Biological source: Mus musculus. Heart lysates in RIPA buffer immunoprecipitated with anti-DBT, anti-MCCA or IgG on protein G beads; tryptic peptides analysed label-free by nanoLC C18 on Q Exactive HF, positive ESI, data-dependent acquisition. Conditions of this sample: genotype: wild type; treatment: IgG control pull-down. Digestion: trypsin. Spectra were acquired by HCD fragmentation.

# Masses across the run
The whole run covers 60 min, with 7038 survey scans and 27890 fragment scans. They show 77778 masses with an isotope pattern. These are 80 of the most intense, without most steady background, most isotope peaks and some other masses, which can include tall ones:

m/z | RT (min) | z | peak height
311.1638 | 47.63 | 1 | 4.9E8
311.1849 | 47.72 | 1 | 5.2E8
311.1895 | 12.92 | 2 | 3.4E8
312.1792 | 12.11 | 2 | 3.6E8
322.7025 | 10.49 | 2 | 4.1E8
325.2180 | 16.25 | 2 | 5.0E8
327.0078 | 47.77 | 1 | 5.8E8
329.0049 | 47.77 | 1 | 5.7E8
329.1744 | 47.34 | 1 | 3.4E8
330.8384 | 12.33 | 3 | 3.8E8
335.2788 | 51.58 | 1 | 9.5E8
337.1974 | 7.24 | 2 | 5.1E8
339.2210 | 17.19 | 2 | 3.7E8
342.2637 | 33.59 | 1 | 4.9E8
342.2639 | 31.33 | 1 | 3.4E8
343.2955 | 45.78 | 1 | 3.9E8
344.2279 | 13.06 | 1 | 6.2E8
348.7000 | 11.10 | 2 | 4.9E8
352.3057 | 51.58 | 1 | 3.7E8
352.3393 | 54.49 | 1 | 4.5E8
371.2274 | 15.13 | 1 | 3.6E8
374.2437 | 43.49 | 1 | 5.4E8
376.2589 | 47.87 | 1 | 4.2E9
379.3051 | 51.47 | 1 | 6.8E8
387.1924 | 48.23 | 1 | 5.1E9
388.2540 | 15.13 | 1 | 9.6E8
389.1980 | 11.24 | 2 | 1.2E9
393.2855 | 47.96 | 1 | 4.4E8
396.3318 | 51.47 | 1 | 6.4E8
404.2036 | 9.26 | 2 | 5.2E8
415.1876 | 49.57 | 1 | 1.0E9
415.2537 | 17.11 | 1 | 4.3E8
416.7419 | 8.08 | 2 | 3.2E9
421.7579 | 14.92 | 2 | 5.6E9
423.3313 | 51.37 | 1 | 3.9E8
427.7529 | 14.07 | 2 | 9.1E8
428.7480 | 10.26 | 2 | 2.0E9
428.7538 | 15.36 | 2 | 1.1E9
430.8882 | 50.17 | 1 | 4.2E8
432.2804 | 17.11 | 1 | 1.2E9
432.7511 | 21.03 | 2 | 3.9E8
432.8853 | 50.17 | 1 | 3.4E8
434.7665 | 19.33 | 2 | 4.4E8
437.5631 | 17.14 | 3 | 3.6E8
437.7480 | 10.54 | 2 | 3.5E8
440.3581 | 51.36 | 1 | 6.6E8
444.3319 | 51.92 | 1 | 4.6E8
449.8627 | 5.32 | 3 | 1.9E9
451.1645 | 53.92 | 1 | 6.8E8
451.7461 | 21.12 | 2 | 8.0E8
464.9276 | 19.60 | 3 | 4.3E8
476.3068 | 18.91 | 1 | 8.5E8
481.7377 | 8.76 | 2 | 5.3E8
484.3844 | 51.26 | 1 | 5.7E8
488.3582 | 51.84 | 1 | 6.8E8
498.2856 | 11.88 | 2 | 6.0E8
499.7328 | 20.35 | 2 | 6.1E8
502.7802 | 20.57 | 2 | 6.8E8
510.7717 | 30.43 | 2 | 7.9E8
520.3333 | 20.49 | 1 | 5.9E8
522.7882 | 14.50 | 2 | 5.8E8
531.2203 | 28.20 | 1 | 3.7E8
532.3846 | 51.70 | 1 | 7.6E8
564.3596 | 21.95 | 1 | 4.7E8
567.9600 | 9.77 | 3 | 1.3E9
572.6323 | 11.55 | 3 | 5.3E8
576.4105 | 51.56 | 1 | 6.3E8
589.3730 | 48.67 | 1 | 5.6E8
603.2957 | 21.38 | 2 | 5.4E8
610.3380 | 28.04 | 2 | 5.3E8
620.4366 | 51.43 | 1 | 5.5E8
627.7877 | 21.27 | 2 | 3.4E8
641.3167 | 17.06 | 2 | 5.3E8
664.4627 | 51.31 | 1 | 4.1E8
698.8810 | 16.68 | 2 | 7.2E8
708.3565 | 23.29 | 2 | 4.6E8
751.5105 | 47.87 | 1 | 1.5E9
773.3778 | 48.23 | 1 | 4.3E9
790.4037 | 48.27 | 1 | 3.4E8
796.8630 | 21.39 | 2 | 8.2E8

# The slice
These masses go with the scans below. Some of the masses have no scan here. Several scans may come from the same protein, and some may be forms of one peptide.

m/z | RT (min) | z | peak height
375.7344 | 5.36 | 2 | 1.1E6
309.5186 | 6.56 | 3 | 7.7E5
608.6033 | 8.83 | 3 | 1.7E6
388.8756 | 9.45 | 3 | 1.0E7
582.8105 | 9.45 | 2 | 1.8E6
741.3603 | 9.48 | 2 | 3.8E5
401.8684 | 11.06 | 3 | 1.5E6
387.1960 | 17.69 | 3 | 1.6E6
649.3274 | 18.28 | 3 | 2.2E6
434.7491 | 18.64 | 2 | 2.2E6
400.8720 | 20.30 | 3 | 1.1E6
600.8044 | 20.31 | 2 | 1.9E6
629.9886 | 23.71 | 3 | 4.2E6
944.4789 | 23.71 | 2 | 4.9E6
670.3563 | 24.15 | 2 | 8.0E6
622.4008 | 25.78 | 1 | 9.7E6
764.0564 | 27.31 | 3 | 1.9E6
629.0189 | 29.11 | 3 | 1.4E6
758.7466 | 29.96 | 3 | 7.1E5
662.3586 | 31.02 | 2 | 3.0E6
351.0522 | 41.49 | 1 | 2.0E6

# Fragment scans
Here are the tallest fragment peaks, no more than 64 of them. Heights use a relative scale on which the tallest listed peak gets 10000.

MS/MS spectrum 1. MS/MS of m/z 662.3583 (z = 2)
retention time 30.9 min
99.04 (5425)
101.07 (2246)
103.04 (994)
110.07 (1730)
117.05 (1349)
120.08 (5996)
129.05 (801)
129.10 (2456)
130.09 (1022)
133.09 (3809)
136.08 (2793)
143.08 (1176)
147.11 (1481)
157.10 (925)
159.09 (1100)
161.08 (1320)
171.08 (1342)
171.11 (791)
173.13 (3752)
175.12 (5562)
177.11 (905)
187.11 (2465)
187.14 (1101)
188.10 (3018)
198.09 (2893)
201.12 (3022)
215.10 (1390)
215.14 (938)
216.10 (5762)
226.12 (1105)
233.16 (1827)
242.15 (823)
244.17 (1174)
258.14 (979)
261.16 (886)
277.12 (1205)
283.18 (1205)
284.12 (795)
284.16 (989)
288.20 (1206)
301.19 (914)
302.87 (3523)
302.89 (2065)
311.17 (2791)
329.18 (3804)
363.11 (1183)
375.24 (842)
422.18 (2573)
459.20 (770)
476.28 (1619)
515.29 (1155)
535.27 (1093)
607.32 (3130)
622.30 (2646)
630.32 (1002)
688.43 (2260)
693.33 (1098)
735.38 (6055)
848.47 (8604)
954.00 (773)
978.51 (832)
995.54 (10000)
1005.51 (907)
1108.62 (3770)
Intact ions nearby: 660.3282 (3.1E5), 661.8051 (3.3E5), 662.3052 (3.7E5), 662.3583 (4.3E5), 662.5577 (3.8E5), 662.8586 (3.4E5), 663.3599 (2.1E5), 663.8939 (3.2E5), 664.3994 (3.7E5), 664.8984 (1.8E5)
Candidate: NTLFLQMTSLR, 99%
Protein: Ighg protein (Ighg, Q91Z05)
Fragment annotation:
| m/z | ion |
|---|---|
| 995.54 | y8 |
| 848.47 | y7 |
| 735.38 | y6 |
| 120.08 | Imm-F |
| 216.10 | b2 |
| 175.12 | y1 |
| 329.18 | b3 |
| 1108.62 | y9 |
| 173.13 | SL-CO internal |
| 607.32 | y5 |
| 201.12 | SL internal |
| 188.10 | a2 |
| 198.09 | b2-H2O |
| 311.17 | b3-H2O |
| 101.07 | Imm-Q |
| 233.16 | LF-CO internal |
| 476.28 | y4 |
| 288.20 | y2 |
| 187.14 | TL-CO internal |
| 215.14 | TL internal |
| 301.19 | a3 |
| 261.16 | LF internal |
| 375.24 | y3 |
| 978.51 | y8-NH3 |
| 242.15 | LQ internal |

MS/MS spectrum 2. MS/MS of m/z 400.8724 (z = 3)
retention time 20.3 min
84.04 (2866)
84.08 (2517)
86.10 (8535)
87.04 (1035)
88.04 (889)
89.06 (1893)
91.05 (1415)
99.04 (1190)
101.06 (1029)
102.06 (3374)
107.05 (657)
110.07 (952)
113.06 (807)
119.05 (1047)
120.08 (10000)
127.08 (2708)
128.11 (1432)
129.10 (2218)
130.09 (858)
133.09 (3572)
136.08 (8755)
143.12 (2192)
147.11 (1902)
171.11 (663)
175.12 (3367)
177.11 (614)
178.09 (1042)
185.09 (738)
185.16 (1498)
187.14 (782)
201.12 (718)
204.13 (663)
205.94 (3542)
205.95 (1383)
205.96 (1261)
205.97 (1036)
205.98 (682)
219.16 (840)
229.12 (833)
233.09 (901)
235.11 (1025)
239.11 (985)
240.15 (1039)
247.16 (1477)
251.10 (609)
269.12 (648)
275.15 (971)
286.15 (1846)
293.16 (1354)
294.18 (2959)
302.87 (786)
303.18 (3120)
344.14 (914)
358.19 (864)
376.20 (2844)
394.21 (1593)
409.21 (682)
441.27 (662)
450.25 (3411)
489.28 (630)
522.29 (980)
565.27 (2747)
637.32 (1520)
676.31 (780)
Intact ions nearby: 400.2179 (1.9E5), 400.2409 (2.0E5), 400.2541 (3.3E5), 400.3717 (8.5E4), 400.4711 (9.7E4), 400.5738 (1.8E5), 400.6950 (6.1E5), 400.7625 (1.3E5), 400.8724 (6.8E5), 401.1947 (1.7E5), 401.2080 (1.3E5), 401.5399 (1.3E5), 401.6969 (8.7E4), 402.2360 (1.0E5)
Candidate: [Acetyl]-IHTLEDFQR, 85%
Protein: 3-hydroxyacyl-CoA dehydrogenase type-2 (Hsd17b10, O08756)
Fragment annotation:
| m/z | ion |
|---|---|
| 120.08 | Imm-F |
| 86.10 | Imm-L/I |
| 450.25 | y3 |
| 102.06 | Imm-E |
| 175.12 | y1 |
| 303.18 | y2 |
| 84.04 | Imm-E-H2O |
| 376.20 | b3-H2O |
| 565.27 | y4 |
| 286.15 | y2-NH3 |
| 394.21 | b3 |
| 128.11 | a1 |
| 293.16 | b2 |
| 275.15 | b2-H2O |
| 110.07 | Imm-H |
| 88.04 | Imm-D |
| 676.31 | y5-H2O |
| 489.28 | b4-H2O |

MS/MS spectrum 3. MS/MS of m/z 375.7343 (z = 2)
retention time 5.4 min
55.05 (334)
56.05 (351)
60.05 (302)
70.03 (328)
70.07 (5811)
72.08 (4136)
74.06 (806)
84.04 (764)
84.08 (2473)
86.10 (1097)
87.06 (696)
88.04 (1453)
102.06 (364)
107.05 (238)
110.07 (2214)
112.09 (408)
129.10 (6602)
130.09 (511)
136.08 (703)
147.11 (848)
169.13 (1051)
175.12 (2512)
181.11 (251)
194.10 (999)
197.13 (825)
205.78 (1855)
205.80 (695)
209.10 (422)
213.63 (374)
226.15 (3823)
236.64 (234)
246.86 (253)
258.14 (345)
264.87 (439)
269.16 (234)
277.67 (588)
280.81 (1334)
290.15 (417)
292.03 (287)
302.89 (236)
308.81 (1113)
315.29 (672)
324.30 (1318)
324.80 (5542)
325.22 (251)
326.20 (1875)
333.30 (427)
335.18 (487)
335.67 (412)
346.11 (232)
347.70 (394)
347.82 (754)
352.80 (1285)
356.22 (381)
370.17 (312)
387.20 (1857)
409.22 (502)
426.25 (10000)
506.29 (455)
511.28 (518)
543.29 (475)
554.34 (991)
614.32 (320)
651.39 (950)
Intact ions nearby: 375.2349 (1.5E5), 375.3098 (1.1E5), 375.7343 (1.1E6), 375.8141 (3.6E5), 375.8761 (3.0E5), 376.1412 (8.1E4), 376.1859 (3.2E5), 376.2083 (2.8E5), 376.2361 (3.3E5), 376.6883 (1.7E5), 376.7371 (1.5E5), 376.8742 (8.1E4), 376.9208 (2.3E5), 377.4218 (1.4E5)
Candidate: VPKPGPR, 90%
Protein: NADH dehydrogenase [ubiquinone] flavoprotein 2, mitochondrial (Ndufv2, Q9D6J6)
Fragment annotation:
| m/z | ion |
|---|---|
| 426.25 | y4 |
| 70.07 | Imm-P |
| 72.08 | Imm-V |
| 175.12 | y1 |
| 84.08 | Imm-K-NH3 |
| 326.20 | y6²⁺ |
| 169.13 | a2 |
| 554.34 | y5 |
| 651.39 | y6 |
| 197.13 | b2 |
| 277.67 | y5²⁺ |
| 409.22 | y4-NH3 |
| 112.09 | Imm-R-NH3 |
| 213.63 | y4²⁺ |
| 325.22 | b3 |
| 269.16 | y5-NH3²⁺ |

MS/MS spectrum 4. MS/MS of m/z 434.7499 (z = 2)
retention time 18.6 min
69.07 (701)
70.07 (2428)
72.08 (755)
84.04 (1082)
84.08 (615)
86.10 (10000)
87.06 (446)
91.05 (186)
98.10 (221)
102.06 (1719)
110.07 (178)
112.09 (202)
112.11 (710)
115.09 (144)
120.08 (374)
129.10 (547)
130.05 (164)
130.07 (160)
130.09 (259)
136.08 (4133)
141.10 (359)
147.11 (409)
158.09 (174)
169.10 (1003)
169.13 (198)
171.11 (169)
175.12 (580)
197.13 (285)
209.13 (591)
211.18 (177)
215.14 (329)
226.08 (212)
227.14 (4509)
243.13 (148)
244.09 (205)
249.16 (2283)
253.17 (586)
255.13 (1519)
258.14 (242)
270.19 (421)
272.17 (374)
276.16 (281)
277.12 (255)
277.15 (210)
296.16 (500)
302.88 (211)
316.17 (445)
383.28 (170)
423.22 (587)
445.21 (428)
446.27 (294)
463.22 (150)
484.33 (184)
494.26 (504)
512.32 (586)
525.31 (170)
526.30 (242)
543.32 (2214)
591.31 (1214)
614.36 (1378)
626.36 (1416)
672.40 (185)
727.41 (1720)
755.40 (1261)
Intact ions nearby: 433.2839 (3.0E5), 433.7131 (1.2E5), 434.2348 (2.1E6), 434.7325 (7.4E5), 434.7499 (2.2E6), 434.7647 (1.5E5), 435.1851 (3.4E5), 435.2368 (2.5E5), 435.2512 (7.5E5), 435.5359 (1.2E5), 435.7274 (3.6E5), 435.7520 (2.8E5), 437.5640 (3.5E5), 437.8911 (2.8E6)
Candidate: [Delta:H(2)C(2)]-DLAPTGIR, 85%
Protein: 3-hydroxyacyl-CoA dehydrogenase type-2 (Hsd17b10, O08756)
Fragment annotation:
| m/z | ion |
|---|---|
| 86.10 | Imm-L/I |
| 227.14 | a2 |
| 70.07 | Imm-P |
| 543.32 | y5 |
| 255.13 | b2 |
| 614.36 | y6 |
| 169.10 | AP internal |
| 423.22 | b4 |
| 175.12 | y1 |
| 270.19 | y2-H2O |
| 272.17 | y5²⁺ |
| 141.10 | AP-CO internal |
| 446.27 | y4 |
| 526.30 | y5-NH3 |
| 112.09 | Imm-R-NH3 |
| 158.09 | y1-NH3 |
| 525.31 | y5-H2O |
| 171.11 | GI internal |

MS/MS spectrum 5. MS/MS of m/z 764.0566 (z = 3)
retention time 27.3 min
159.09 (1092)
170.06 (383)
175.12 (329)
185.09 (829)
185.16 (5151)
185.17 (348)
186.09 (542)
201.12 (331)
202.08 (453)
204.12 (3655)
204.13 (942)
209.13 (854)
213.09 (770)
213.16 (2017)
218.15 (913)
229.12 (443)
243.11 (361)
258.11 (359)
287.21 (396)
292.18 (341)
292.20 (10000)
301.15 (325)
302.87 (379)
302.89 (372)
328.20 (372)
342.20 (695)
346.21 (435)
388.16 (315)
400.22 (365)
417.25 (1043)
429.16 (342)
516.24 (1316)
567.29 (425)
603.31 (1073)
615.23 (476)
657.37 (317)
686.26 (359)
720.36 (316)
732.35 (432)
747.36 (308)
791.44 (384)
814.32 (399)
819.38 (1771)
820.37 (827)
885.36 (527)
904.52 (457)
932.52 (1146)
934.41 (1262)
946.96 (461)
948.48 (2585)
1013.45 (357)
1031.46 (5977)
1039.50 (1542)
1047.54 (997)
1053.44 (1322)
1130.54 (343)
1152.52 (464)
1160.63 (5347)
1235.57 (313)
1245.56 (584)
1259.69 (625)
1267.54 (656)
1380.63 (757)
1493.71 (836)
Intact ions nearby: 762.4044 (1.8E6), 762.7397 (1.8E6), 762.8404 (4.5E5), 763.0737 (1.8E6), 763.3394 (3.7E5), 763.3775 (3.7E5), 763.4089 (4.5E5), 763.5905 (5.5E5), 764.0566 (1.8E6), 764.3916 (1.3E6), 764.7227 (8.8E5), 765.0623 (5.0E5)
Candidate: LVGQGATAVLLDVPDSEGEAQAK + a sodium ion in place of a proton (+21.982 Da) (site open), 90%
Protein: a variant or close relative of 3-hydroxyacyl-CoA dehydrogenase type-2 (Hsd17b10, O08756)
Fragment annotation:
| m/z | ion |
|---|---|
| 1031.46 | y10 |
| 1160.63 | b12 |
| 185.16 | a2 |
| 213.16 | b2 |
| 819.38 | y8 |
| 1039.50 | y21²⁺ |
| 516.24 | y10²⁺ |
| 934.41 | y9 |
| 603.31 | y6 |
| 417.25 | y4 |
| 218.15 | y2 |
| 209.13 | y4²⁺ |
| 1493.71 | y14 |
| 185.09 | PD-CO internal |
| 213.09 | PD internal |
| 1380.63 | y13 |
| 1267.54 | y12 |
| 1259.69 | b13 |
| 186.09 | GQ internal |
| 615.23 | PDSEGE internal |
| 946.96 | y19²⁺ |
| 346.21 | y3 |
| 732.35 | y7 |
| 328.20 | y3-H2O |
| 400.22 | y4-NH3 |
| 243.11 | GQG internal |
| 258.11 | GEA internal |
| 1013.45 | y10-H2O |
| 1130.54 | y11 |
| 429.16 | PDSE internal |
| 201.12 | y2-NH3 |
| 301.15 | GATA internal |
| 747.36 | y14²⁺ |

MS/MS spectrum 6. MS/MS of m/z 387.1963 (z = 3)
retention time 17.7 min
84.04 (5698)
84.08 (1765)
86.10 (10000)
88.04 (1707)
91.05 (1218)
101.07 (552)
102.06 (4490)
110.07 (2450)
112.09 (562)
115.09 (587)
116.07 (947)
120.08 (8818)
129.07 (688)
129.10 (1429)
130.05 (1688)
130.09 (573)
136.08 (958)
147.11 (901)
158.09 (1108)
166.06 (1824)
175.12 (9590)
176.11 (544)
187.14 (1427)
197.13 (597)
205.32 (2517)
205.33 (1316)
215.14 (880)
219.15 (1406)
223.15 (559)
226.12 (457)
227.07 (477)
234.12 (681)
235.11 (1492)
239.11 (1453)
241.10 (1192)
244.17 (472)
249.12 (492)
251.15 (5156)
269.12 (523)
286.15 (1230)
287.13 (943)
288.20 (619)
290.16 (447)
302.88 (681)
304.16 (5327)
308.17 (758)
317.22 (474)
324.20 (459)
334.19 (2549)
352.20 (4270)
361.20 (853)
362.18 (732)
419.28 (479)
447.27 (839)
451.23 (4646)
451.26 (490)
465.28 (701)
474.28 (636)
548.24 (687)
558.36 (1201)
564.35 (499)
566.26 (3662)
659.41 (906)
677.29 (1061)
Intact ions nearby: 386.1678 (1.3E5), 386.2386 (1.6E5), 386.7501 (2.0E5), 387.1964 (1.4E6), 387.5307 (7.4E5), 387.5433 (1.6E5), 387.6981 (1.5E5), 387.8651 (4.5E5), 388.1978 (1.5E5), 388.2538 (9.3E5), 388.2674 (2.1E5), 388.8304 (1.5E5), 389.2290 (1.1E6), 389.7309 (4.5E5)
Candidate: IHTLEDFQ[Deamidated]R, 99%
Protein: 3-hydroxyacyl-CoA dehydrogenase type-2 (Hsd17b10, O08756)
Fragment annotation:
| m/z | ion |
|---|---|
| 86.10 | Imm-L/I |
| 175.12 | y1 |
| 120.08 | Imm-F |
| 84.04 | Imm-E-H2O |
| 304.16 | y2 |
| 251.15 | b2 |
| 451.23 | y3 |
| 102.06 | Imm-E |
| 352.20 | b3 |
| 566.26 | y4 |
| 334.19 | b3-H2O |
| 110.07 | Imm-H |
| 88.04 | Imm-D |
| 239.11 | HT internal |
| 187.14 | TL-CO internal |
| 286.15 | y2-H2O |
| 158.09 | y1-NH3 |
| 677.29 | y5-H2O |
| 287.13 | y2-NH3 |
| 215.14 | TL internal |
| 447.27 | b4-H2O |
| 465.28 | b4 |
| 548.24 | y4-H2O |
| 197.13 | TL-H2O internal |
| 112.09 | Imm-R-NH3 |
| 223.15 | a2 |
| 324.20 | a3 |
| 226.12 | y3²⁺ |

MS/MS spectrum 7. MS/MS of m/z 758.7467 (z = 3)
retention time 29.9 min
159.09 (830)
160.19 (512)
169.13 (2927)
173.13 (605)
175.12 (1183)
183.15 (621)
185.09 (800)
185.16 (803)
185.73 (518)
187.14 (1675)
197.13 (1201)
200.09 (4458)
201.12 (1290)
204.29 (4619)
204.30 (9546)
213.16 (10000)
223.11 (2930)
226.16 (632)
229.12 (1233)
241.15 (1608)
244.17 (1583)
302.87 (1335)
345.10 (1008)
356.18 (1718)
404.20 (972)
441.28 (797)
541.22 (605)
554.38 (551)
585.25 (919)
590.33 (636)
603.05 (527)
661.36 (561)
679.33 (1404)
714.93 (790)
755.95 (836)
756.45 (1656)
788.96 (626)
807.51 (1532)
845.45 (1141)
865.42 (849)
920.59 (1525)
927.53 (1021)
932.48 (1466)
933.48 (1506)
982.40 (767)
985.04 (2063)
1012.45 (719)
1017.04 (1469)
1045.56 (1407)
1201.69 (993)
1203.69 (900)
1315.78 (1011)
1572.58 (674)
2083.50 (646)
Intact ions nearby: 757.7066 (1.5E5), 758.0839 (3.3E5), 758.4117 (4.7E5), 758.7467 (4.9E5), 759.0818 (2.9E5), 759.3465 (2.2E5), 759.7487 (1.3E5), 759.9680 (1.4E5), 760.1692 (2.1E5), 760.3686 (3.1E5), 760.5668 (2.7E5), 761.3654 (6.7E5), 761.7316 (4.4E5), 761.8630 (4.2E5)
Candidate: KVNVPVLGLVQNM[Oxidation]SVFQC[Carbamidomethyl]PK via the M+1 peak, 90%
Protein: Iron-sulfur cluster transfer protein NUBPL (Nubpl, Q9CWD8)
Fragment annotation:
| m/z | ion |
|---|---|
| 244.17 | y2 |
| 807.51 | b8 |
| 920.59 | b9 |
| 679.33 | y5 |
| 404.20 | y3 |
| 865.42 | y7 |
| 441.28 | b4 |
| 1012.45 | y8 |
| 226.16 | y2-H2O |
| 788.96 | b15-H2O²⁺ |

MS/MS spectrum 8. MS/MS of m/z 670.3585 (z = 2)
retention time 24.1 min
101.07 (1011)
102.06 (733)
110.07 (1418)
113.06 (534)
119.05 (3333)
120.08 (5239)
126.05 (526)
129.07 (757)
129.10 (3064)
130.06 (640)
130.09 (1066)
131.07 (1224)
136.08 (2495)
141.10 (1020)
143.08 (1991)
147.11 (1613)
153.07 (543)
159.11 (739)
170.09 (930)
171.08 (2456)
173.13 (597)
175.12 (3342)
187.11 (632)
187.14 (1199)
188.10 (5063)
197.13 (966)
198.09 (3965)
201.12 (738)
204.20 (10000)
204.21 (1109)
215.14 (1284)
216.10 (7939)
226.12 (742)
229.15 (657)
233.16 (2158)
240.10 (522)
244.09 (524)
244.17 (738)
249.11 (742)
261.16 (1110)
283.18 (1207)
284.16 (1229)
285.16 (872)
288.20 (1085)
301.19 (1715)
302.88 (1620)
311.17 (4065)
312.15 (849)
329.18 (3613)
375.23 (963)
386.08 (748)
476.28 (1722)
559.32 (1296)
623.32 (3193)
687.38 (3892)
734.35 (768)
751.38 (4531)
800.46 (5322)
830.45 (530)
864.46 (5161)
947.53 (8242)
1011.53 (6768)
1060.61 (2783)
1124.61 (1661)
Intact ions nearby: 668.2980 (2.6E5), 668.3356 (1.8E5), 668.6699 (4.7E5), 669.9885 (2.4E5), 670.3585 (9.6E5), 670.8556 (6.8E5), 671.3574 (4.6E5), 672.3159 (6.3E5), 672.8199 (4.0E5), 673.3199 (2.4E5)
Against scan 1, this peptide measures about 16.00 Da heavier. Recurring here: that scan's b2, b3, y1, y2, y3 and y4. Shifted by that mass: scan 1's y5 to 623.32, y6 to 751.38, y7 to 864.46, y8 to 1011.53, y9 to 1124.61.
Candidate: NTLFLQM[Oxidation]TSLR, 99%
Protein: Ighg protein (Ighg, Q91Z05)
Fragment annotation:
| m/z | ion |
|---|---|
| 947.53 | y8-CH4SO |
| 216.10 | b2 |
| 1011.53 | y8 |
| 800.46 | y7-CH4SO |
| 120.08 | Imm-F |
| 864.46 | y7 |
| 188.10 | a2 |
| 751.38 | y6 |
| 311.17 | b3-H2O |
| 198.09 | b2-H2O |
| 687.38 | y6-CH4SO |
| 329.18 | b3 |
| 175.12 | y1 |
| 623.32 | y5 |
| 1060.61 | y9-CH4SO |
| 233.16 | LF-CO internal |
| 476.28 | y4 |
| 301.19 | a3 |
| 1124.61 | y9 |
| 559.32 | y5-CH4SO |
| 215.14 | TL internal |
| 187.14 | TL-CO internal |
| 261.16 | LF internal |
| 288.20 | y2 |
| 101.07 | Imm-Q |
| 197.13 | TL-H2O internal |
| 375.23 | y3 |
| 312.15 | b3-NH3 |
| 734.35 | y6-NH3 |
| 201.12 | SL internal |
| 173.13 | SL-CO internal |

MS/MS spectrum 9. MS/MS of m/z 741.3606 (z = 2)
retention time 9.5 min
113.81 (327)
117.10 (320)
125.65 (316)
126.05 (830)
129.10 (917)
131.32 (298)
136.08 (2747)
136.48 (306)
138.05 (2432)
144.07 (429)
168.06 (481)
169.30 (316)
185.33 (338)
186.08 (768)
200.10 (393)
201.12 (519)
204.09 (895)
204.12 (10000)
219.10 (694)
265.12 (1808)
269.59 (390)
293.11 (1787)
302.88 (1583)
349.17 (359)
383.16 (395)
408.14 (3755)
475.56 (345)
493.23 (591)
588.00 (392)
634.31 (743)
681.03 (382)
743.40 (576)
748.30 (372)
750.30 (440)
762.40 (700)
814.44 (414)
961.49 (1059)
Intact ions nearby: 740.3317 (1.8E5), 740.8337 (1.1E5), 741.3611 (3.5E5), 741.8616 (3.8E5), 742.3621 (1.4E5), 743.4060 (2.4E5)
Candidate: unassigned

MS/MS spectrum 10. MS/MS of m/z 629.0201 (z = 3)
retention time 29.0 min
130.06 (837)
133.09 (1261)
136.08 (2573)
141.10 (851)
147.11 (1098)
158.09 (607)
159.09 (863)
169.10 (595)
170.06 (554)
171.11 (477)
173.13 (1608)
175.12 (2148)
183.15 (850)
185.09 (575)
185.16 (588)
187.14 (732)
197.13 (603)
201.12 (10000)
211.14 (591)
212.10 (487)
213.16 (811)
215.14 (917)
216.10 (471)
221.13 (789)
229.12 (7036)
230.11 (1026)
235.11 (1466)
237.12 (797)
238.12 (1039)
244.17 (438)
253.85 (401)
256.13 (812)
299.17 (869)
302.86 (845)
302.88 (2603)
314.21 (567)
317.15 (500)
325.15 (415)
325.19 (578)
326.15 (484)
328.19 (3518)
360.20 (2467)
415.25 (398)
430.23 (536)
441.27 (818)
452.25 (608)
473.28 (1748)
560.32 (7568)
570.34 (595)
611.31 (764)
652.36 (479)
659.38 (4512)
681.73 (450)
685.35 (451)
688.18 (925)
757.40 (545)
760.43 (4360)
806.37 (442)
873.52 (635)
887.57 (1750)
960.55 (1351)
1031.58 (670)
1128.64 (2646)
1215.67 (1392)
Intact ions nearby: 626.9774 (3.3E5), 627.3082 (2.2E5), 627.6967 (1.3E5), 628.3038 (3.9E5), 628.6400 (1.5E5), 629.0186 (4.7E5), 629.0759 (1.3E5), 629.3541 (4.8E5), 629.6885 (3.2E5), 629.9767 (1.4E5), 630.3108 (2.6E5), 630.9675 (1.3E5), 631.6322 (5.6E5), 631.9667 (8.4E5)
Candidate: DIVLTQSPASLTVSLGQR, 75%
Fragment annotation:
| m/z | ion |
|---|---|
| 201.12 | a2 |
| 560.32 | y5 |
| 229.12 | b2 |
| 659.38 | y6 |
| 760.43 | y7 |
| 328.19 | b3 |
| 1128.64 | y11 |
| 360.20 | y3 |
| 175.12 | y1 |
| 473.28 | y4 |
| 1215.67 | y12 |
| 960.55 | y9 |
| 238.12 | SPA-H2O internal |
| 230.11 | TQ internal |
| 215.14 | LT internal |
| 299.17 | LGQ internal |
| 141.10 | PA-CO internal |
| 441.27 | b4 |
| 256.13 | SPA internal |
| 213.16 | IV internal |
| 187.14 | LT-CO internal |
| 1031.58 | y10 |
| 873.52 | y8 |
| 158.09 | y1-NH3 |
| 197.13 | LT-H2O internal |
| 169.10 | PA internal |
| 185.16 | IV-CO internal |
| 185.09 | SP internal |
| 314.21 | VLT internal |
| 757.40 | b7 |
| 430.23 | LTQS internal |
| 317.15 | TQS internal |
| 212.10 | TQ-H2O internal |
| 652.36 | b6-H2O |
| 171.11 | LG internal |
| 216.10 | QS internal |

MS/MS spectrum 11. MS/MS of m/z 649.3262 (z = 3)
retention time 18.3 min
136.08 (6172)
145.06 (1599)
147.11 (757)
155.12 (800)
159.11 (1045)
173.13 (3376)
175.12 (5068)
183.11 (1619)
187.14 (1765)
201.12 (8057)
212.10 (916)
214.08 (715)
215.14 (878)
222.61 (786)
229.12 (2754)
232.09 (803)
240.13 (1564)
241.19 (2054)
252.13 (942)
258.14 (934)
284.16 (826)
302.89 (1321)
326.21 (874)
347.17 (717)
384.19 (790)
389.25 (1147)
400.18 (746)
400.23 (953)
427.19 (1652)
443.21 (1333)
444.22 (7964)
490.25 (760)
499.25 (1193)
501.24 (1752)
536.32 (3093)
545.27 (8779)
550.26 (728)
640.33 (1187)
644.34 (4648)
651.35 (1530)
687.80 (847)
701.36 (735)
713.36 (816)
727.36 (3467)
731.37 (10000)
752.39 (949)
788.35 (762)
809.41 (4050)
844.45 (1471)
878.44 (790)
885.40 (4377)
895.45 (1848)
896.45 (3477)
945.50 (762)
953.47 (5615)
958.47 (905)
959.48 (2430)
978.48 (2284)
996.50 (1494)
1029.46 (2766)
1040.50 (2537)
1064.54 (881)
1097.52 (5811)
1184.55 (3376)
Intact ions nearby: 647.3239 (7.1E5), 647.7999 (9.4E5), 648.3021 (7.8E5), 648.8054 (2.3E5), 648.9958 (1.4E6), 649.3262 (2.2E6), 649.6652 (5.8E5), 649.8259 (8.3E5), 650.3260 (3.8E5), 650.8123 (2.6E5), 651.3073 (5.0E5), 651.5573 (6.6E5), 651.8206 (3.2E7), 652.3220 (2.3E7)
Candidate: [Acetyl]-DIVM[Oxidation]TQSPATLSVTPGDR, 90%
Protein: B2 12-1 anti-human butyrylcholinesterase (BChE) light chain variable region (A0A0M4KPD8)
Fragment annotation:
| m/z | ion |
|---|---|
| 731.37 | y7 |
| 545.27 | y5 |
| 444.22 | y4 |
| 175.12 | y1 |
| 644.34 | y6 |
| 427.19 | y4-NH3 |
| 844.45 | y8 |
| 713.36 | y7-H2O |
| 384.19 | QSPA internal |
| 222.61 | y4²⁺ |
| 945.50 | y9 |
| 347.17 | y3 |

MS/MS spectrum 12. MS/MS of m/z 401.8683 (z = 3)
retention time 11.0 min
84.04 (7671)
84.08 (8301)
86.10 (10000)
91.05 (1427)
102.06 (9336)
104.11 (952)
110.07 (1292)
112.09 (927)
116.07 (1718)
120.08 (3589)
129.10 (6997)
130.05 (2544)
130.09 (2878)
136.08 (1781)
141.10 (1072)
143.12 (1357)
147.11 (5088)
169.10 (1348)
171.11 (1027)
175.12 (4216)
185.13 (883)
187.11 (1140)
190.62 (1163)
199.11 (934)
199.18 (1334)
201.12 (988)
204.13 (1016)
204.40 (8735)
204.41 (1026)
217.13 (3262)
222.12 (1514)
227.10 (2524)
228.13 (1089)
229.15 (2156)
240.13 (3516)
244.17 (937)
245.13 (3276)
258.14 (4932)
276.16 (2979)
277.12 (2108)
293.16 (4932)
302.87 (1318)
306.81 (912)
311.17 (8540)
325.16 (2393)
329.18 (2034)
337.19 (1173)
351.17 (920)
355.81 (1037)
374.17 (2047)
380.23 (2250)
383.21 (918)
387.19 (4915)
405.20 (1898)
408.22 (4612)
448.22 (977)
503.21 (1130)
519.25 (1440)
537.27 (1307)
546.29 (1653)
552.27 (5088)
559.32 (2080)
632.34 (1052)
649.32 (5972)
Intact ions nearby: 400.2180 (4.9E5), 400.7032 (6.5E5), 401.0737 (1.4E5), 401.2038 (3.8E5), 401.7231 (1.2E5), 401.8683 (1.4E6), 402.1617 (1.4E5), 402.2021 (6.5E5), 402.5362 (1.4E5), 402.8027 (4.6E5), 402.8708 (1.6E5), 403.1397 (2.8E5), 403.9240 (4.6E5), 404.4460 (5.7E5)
Candidate: EKAPEPFEEK, 99%
Protein: Large ribosomal subunit protein uL2m (Mrpl2, Q9D773)
Fragment annotation:
| m/z | ion |
|---|---|
| 102.06 | a1 |
| 311.17 | b3-H2O |
| 84.08 | Imm-K-NH3 |
| 84.04 | Imm-E-H2O |
| 129.10 | y1-H2O |
| 649.32 | y5 |
| 147.11 | y1 |
| 552.27 | y4 |
| 258.14 | b2 |
| 387.19 | y3-H2O |
| 408.22 | b4-H2O |
| 120.08 | Imm-F |
| 240.13 | b2-H2O |
| 276.16 | y2 |
| 130.09 | y1-NH3 |
| 325.16 | y5²⁺ |
| 374.17 | EPF internal |
| 329.18 | b3 |
| 405.20 | y3 |
| 537.27 | b5-H2O |
| 503.21 | EPFE internal |

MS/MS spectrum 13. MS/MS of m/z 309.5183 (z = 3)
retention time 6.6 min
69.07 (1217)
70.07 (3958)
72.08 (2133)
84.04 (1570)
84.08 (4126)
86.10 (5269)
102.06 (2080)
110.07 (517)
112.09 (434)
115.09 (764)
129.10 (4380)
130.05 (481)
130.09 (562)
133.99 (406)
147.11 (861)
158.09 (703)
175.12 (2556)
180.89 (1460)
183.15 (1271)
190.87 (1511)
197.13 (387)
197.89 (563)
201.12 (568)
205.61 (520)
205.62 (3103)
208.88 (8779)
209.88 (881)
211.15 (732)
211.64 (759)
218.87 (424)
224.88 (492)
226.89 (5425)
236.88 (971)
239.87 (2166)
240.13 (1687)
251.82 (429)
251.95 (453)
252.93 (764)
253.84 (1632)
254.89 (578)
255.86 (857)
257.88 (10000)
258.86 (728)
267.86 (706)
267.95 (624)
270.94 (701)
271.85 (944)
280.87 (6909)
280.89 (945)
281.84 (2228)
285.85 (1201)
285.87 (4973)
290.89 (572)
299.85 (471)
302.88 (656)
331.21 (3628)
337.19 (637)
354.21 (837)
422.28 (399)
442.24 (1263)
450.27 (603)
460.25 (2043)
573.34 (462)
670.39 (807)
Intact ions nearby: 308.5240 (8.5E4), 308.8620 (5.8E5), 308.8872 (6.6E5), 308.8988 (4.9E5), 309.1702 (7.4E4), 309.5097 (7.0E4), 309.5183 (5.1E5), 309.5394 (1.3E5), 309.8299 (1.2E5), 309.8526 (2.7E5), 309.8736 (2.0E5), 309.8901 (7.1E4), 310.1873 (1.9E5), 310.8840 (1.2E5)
Candidate: QKPIEGVR, 99%
Protein: Iron-sulfur cluster transfer protein NUBPL (Nubpl, Q9CWD8)
Fragment annotation:
| m/z | ion |
|---|---|
| 86.10 | Imm-L/I |
| 84.08 | Imm-K-NH3 |
| 70.07 | Imm-P |
| 331.21 | y3 |
| 175.12 | y1 |
| 72.08 | Imm-V |
| 102.06 | Imm-E |
| 460.25 | y4 |
| 240.13 | b2-NH3 |
| 84.04 | Imm-E-H2O |
| 442.24 | y4-H2O |
| 354.21 | b3 |
| 670.39 | y6 |
| 158.09 | y1-NH3 |
| 337.19 | b3-NH3 |
| 450.27 | b4-NH3 |
| 573.34 | y5 |
| 112.09 | Imm-R-NH3 |

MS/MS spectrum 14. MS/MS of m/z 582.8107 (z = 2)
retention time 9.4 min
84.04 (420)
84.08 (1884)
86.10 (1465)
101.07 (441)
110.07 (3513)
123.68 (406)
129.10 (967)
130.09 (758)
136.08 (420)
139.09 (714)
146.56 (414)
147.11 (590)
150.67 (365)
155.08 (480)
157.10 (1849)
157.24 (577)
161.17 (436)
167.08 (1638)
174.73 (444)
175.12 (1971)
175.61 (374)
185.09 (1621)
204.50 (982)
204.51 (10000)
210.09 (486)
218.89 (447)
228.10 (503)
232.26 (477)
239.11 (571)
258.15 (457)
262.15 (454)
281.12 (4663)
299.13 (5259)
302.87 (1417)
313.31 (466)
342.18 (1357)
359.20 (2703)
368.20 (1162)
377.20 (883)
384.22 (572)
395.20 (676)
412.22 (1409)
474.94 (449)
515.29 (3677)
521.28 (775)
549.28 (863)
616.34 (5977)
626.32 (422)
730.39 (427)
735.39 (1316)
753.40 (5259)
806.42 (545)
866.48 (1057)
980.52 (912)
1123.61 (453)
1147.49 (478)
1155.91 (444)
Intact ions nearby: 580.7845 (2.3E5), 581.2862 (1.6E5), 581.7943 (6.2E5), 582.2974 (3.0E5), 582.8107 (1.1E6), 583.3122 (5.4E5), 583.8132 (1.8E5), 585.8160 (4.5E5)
Candidate: [Delta:H(2)C(2)]-ASNLHTGVPSR, 90%
Protein: Immunoglobulin kappa chain variable 15-103 (Igkv15-103, A0A140T8P3)
Fragment annotation:
| m/z | ion |
|---|---|
| 616.34 | y6 |
| 299.13 | b3 |
| 753.40 | y7 |
| 281.12 | b3-H2O |
| 515.29 | y5 |
| 110.07 | Imm-H |
| 359.20 | y3 |
| 175.12 | y1 |
| 157.10 | a2 |
| 167.08 | b2-H2O |
| 185.09 | b2 |
| 86.10 | Imm-L/I |
| 412.22 | b4 |
| 342.18 | y3-NH3 |
| 735.39 | y7-H2O |
| 368.20 | y7-H2O²⁺ |
| 866.48 | y8 |
| 980.52 | y9 |
| 377.20 | y7²⁺ |
| 549.28 | b5 |
| 521.28 | a5 |
| 395.20 | b8-NH3²⁺ |
| 384.22 | a4 |
| 239.11 | HT internal |
| 806.42 | b8 |
| 258.15 | TGV internal |
| 262.15 | y2 |

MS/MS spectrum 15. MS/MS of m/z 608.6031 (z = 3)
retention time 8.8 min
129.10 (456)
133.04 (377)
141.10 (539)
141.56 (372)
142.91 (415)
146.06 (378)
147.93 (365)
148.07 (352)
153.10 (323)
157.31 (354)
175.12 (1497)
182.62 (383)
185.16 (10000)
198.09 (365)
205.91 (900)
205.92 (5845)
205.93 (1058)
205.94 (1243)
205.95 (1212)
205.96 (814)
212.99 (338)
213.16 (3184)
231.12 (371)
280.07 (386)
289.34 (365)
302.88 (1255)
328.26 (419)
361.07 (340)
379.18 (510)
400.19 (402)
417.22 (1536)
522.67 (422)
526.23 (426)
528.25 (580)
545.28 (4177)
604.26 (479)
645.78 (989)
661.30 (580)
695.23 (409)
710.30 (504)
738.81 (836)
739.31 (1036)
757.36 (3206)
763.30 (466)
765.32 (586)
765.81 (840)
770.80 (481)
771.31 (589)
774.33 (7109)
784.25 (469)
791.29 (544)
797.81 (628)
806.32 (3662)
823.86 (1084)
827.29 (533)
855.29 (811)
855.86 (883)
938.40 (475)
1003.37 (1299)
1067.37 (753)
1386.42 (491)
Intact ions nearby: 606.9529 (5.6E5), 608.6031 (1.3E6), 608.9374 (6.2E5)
Candidate: LVAGEM[Oxidation]GQNEPDQGGQR plus a sodium ion in place of a proton (+21.982 Da), site not determined, 90%
Protein: 3-hydroxyacyl-CoA dehydrogenase type-2 (Hsd17b10, O08756)
Fragment annotation:
| m/z | ion |
|---|---|
| 185.16 | a2 |
| 774.33 | y15-CH4SO²⁺ |
| 545.28 | y5 |
| 806.32 | y15²⁺ |
| 757.36 | y7 |
| 213.16 | b2 |
| 417.22 | y4 |
| 175.12 | y1 |
| 823.86 | y16-CH4SO²⁺ |
| 739.31 | y14-CH4SO²⁺ iso1 |
| 855.86 | y16²⁺ |
| 738.81 | y14-CH4SO²⁺ |
| 797.81 | y15-NH3²⁺ |
| 771.31 | y14²⁺ iso1 |
| 528.25 | y5-NH3 |
| 379.18 | y7²⁺ |
| 770.80 | y14²⁺ |
| 604.26 | y11²⁺ |
| 400.19 | y4-NH3 |

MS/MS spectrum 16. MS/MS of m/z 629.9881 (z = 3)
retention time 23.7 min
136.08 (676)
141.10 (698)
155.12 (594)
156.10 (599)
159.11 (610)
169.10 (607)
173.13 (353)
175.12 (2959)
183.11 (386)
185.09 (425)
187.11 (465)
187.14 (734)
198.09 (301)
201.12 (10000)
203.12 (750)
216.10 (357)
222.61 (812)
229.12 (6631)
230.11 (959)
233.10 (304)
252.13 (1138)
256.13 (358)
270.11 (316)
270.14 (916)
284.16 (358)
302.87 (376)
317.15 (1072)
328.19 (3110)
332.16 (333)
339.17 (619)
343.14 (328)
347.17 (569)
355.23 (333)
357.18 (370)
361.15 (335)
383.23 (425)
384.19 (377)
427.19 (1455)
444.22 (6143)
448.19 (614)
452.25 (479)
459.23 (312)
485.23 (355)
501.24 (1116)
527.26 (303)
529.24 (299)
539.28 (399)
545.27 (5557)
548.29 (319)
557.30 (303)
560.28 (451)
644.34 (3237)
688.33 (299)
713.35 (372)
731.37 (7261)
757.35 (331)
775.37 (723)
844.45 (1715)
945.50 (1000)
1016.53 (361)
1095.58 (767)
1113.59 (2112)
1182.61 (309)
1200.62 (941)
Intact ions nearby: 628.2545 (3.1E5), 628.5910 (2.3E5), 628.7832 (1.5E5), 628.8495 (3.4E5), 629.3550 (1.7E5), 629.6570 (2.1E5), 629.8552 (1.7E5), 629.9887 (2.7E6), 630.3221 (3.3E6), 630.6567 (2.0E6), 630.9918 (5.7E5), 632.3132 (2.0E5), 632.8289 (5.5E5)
Against scan 11, this peptide measures about 58.01 Da lighter. Shared peaks include scan 11's y3, y4, y4²⁺, y5, y6, y7, y8 and y9.
Candidate: DIVMTQSPATLSVTPGDR, 99%
Protein: B2 12-1 anti-human butyrylcholinesterase (BChE) light chain variable region (A0A0M4KPD8)
Fragment annotation:
| m/z | ion |
|---|---|
| 201.12 | a2 |
| 731.37 | y7 |
| 229.12 | b2 |
| 444.22 | y4 |
| 545.27 | y5 |
| 644.34 | y6 |
| 328.19 | b3 |
| 175.12 | y1 |
| 1113.59 | y11 |
| 844.45 | y8 |
| 427.19 | y4-NH3 |
| 252.13 | PAT-H2O internal |
| 317.15 | TQS internal |
| 945.50 | y9 |
| 230.11 | TQ internal |
| 1200.62 | y12 |
| 270.14 | PAT internal |
| 222.61 | y4²⁺ |
| 1095.58 | y11-H2O |
| 775.37 | b7 |
| 141.10 | PA-CO internal |
| 448.19 | MTQS internal |
| 159.11 | SV-CO internal |
| 169.10 | PA internal |
| 347.17 | y3 |
| 187.11 | SV internal |
| 560.28 | b5 |
| 185.09 | SP internal |
| 383.23 | PATL internal |
| 384.19 | QSPA internal |
| 713.35 | y7-H2O |
| 357.18 | y7-H2O²⁺ |
| 1016.53 | y10 |
| 256.13 | SPA internal |
| 216.10 | QS internal |
| 361.15 | MTQ internal |
| 332.16 | VMT internal |
| 757.35 | b7-H2O |
| 343.14 | MTQ-H2O internal |
| 548.29 | y11-H2O²⁺ |
| 270.11 | PGD internal |
| 459.23 | b4 |
| 1182.61 | y12-H2O |
| 233.10 | MT internal |
| 527.26 | y5-H2O |
| 557.30 | y11²⁺ |
| 198.09 | QS-H2O internal |
| 688.33 | b6 |

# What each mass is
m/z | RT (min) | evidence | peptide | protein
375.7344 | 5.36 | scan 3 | VPKPGPR | Ndufv2
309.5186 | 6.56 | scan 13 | QKPIEGVR | Nubpl
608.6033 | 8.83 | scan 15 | LVAGEM[Oxidation]GQNEPDQGGQR plus a sodium ion in place of a proton (+21.982 Da), site not determined | Hsd17b10
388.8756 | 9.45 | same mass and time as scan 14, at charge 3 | [Delta:H(2)C(2)]-ASNLHTGVPSR | Igkv15-103
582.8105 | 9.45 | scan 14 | [Delta:H(2)C(2)]-ASNLHTGVPSR | Igkv15-103
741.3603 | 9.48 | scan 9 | unlabelled | -
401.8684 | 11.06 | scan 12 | EKAPEPFEEK | Mrpl2
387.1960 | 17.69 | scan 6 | IHTLEDFQ[Deamidated]R | Hsd17b10
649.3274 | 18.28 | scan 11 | [Acetyl]-DIVM[Oxidation]TQSPATLSVTPGDR | B2 12-1 anti-human butyrylcholinesterase (BChE) light chain variable region (A0A0M4KPD8)
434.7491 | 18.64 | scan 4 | [Delta:H(2)C(2)]-DLAPTGIR | Hsd17b10
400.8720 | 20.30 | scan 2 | [Acetyl]-IHTLEDFQR | Hsd17b10
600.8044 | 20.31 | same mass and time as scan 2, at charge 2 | [Acetyl]-IHTLEDFQR | Hsd17b10
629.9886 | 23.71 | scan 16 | DIVMTQSPATLSVTPGDR | B2 12-1 anti-human butyrylcholinesterase (BChE) light chain variable region (A0A0M4KPD8)
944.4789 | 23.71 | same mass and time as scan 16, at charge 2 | DIVMTQSPATLSVTPGDR | B2 12-1 anti-human butyrylcholinesterase (BChE) light chain variable region (A0A0M4KPD8)
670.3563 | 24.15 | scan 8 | NTLFLQM[Oxidation]TSLR | Ighg
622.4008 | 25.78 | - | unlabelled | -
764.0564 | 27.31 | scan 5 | LVGQGATAVLLDVPDSEGEAQAK and a sodium ion in place of a proton (+21.982 Da), position not fixed by the fragments | a variant or close relative of Hsd17b10
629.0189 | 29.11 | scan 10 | DIVLTQSPASLTVSLGQR (uncertain) | -
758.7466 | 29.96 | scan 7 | KVNVPVLGLVQNM[Oxidation]SVFQC[Carbamidomethyl]PK via the M+1 peak | Nubpl
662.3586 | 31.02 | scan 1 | NTLFLQMTSLR | Ighg
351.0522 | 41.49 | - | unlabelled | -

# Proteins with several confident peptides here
- Scans 2, 4, 5, 6 and 15: 4 peptides of 3-hydroxyacyl-CoA dehydrogenase type-2 (Hsd17b10, O08756) or of its close relatives.
- Scans 7 and 13: 2 peptides of Iron-sulfur cluster transfer protein NUBPL (Nubpl, Q9CWD8). These scans cover residues 60-67 and 227-246 of its 319 residues.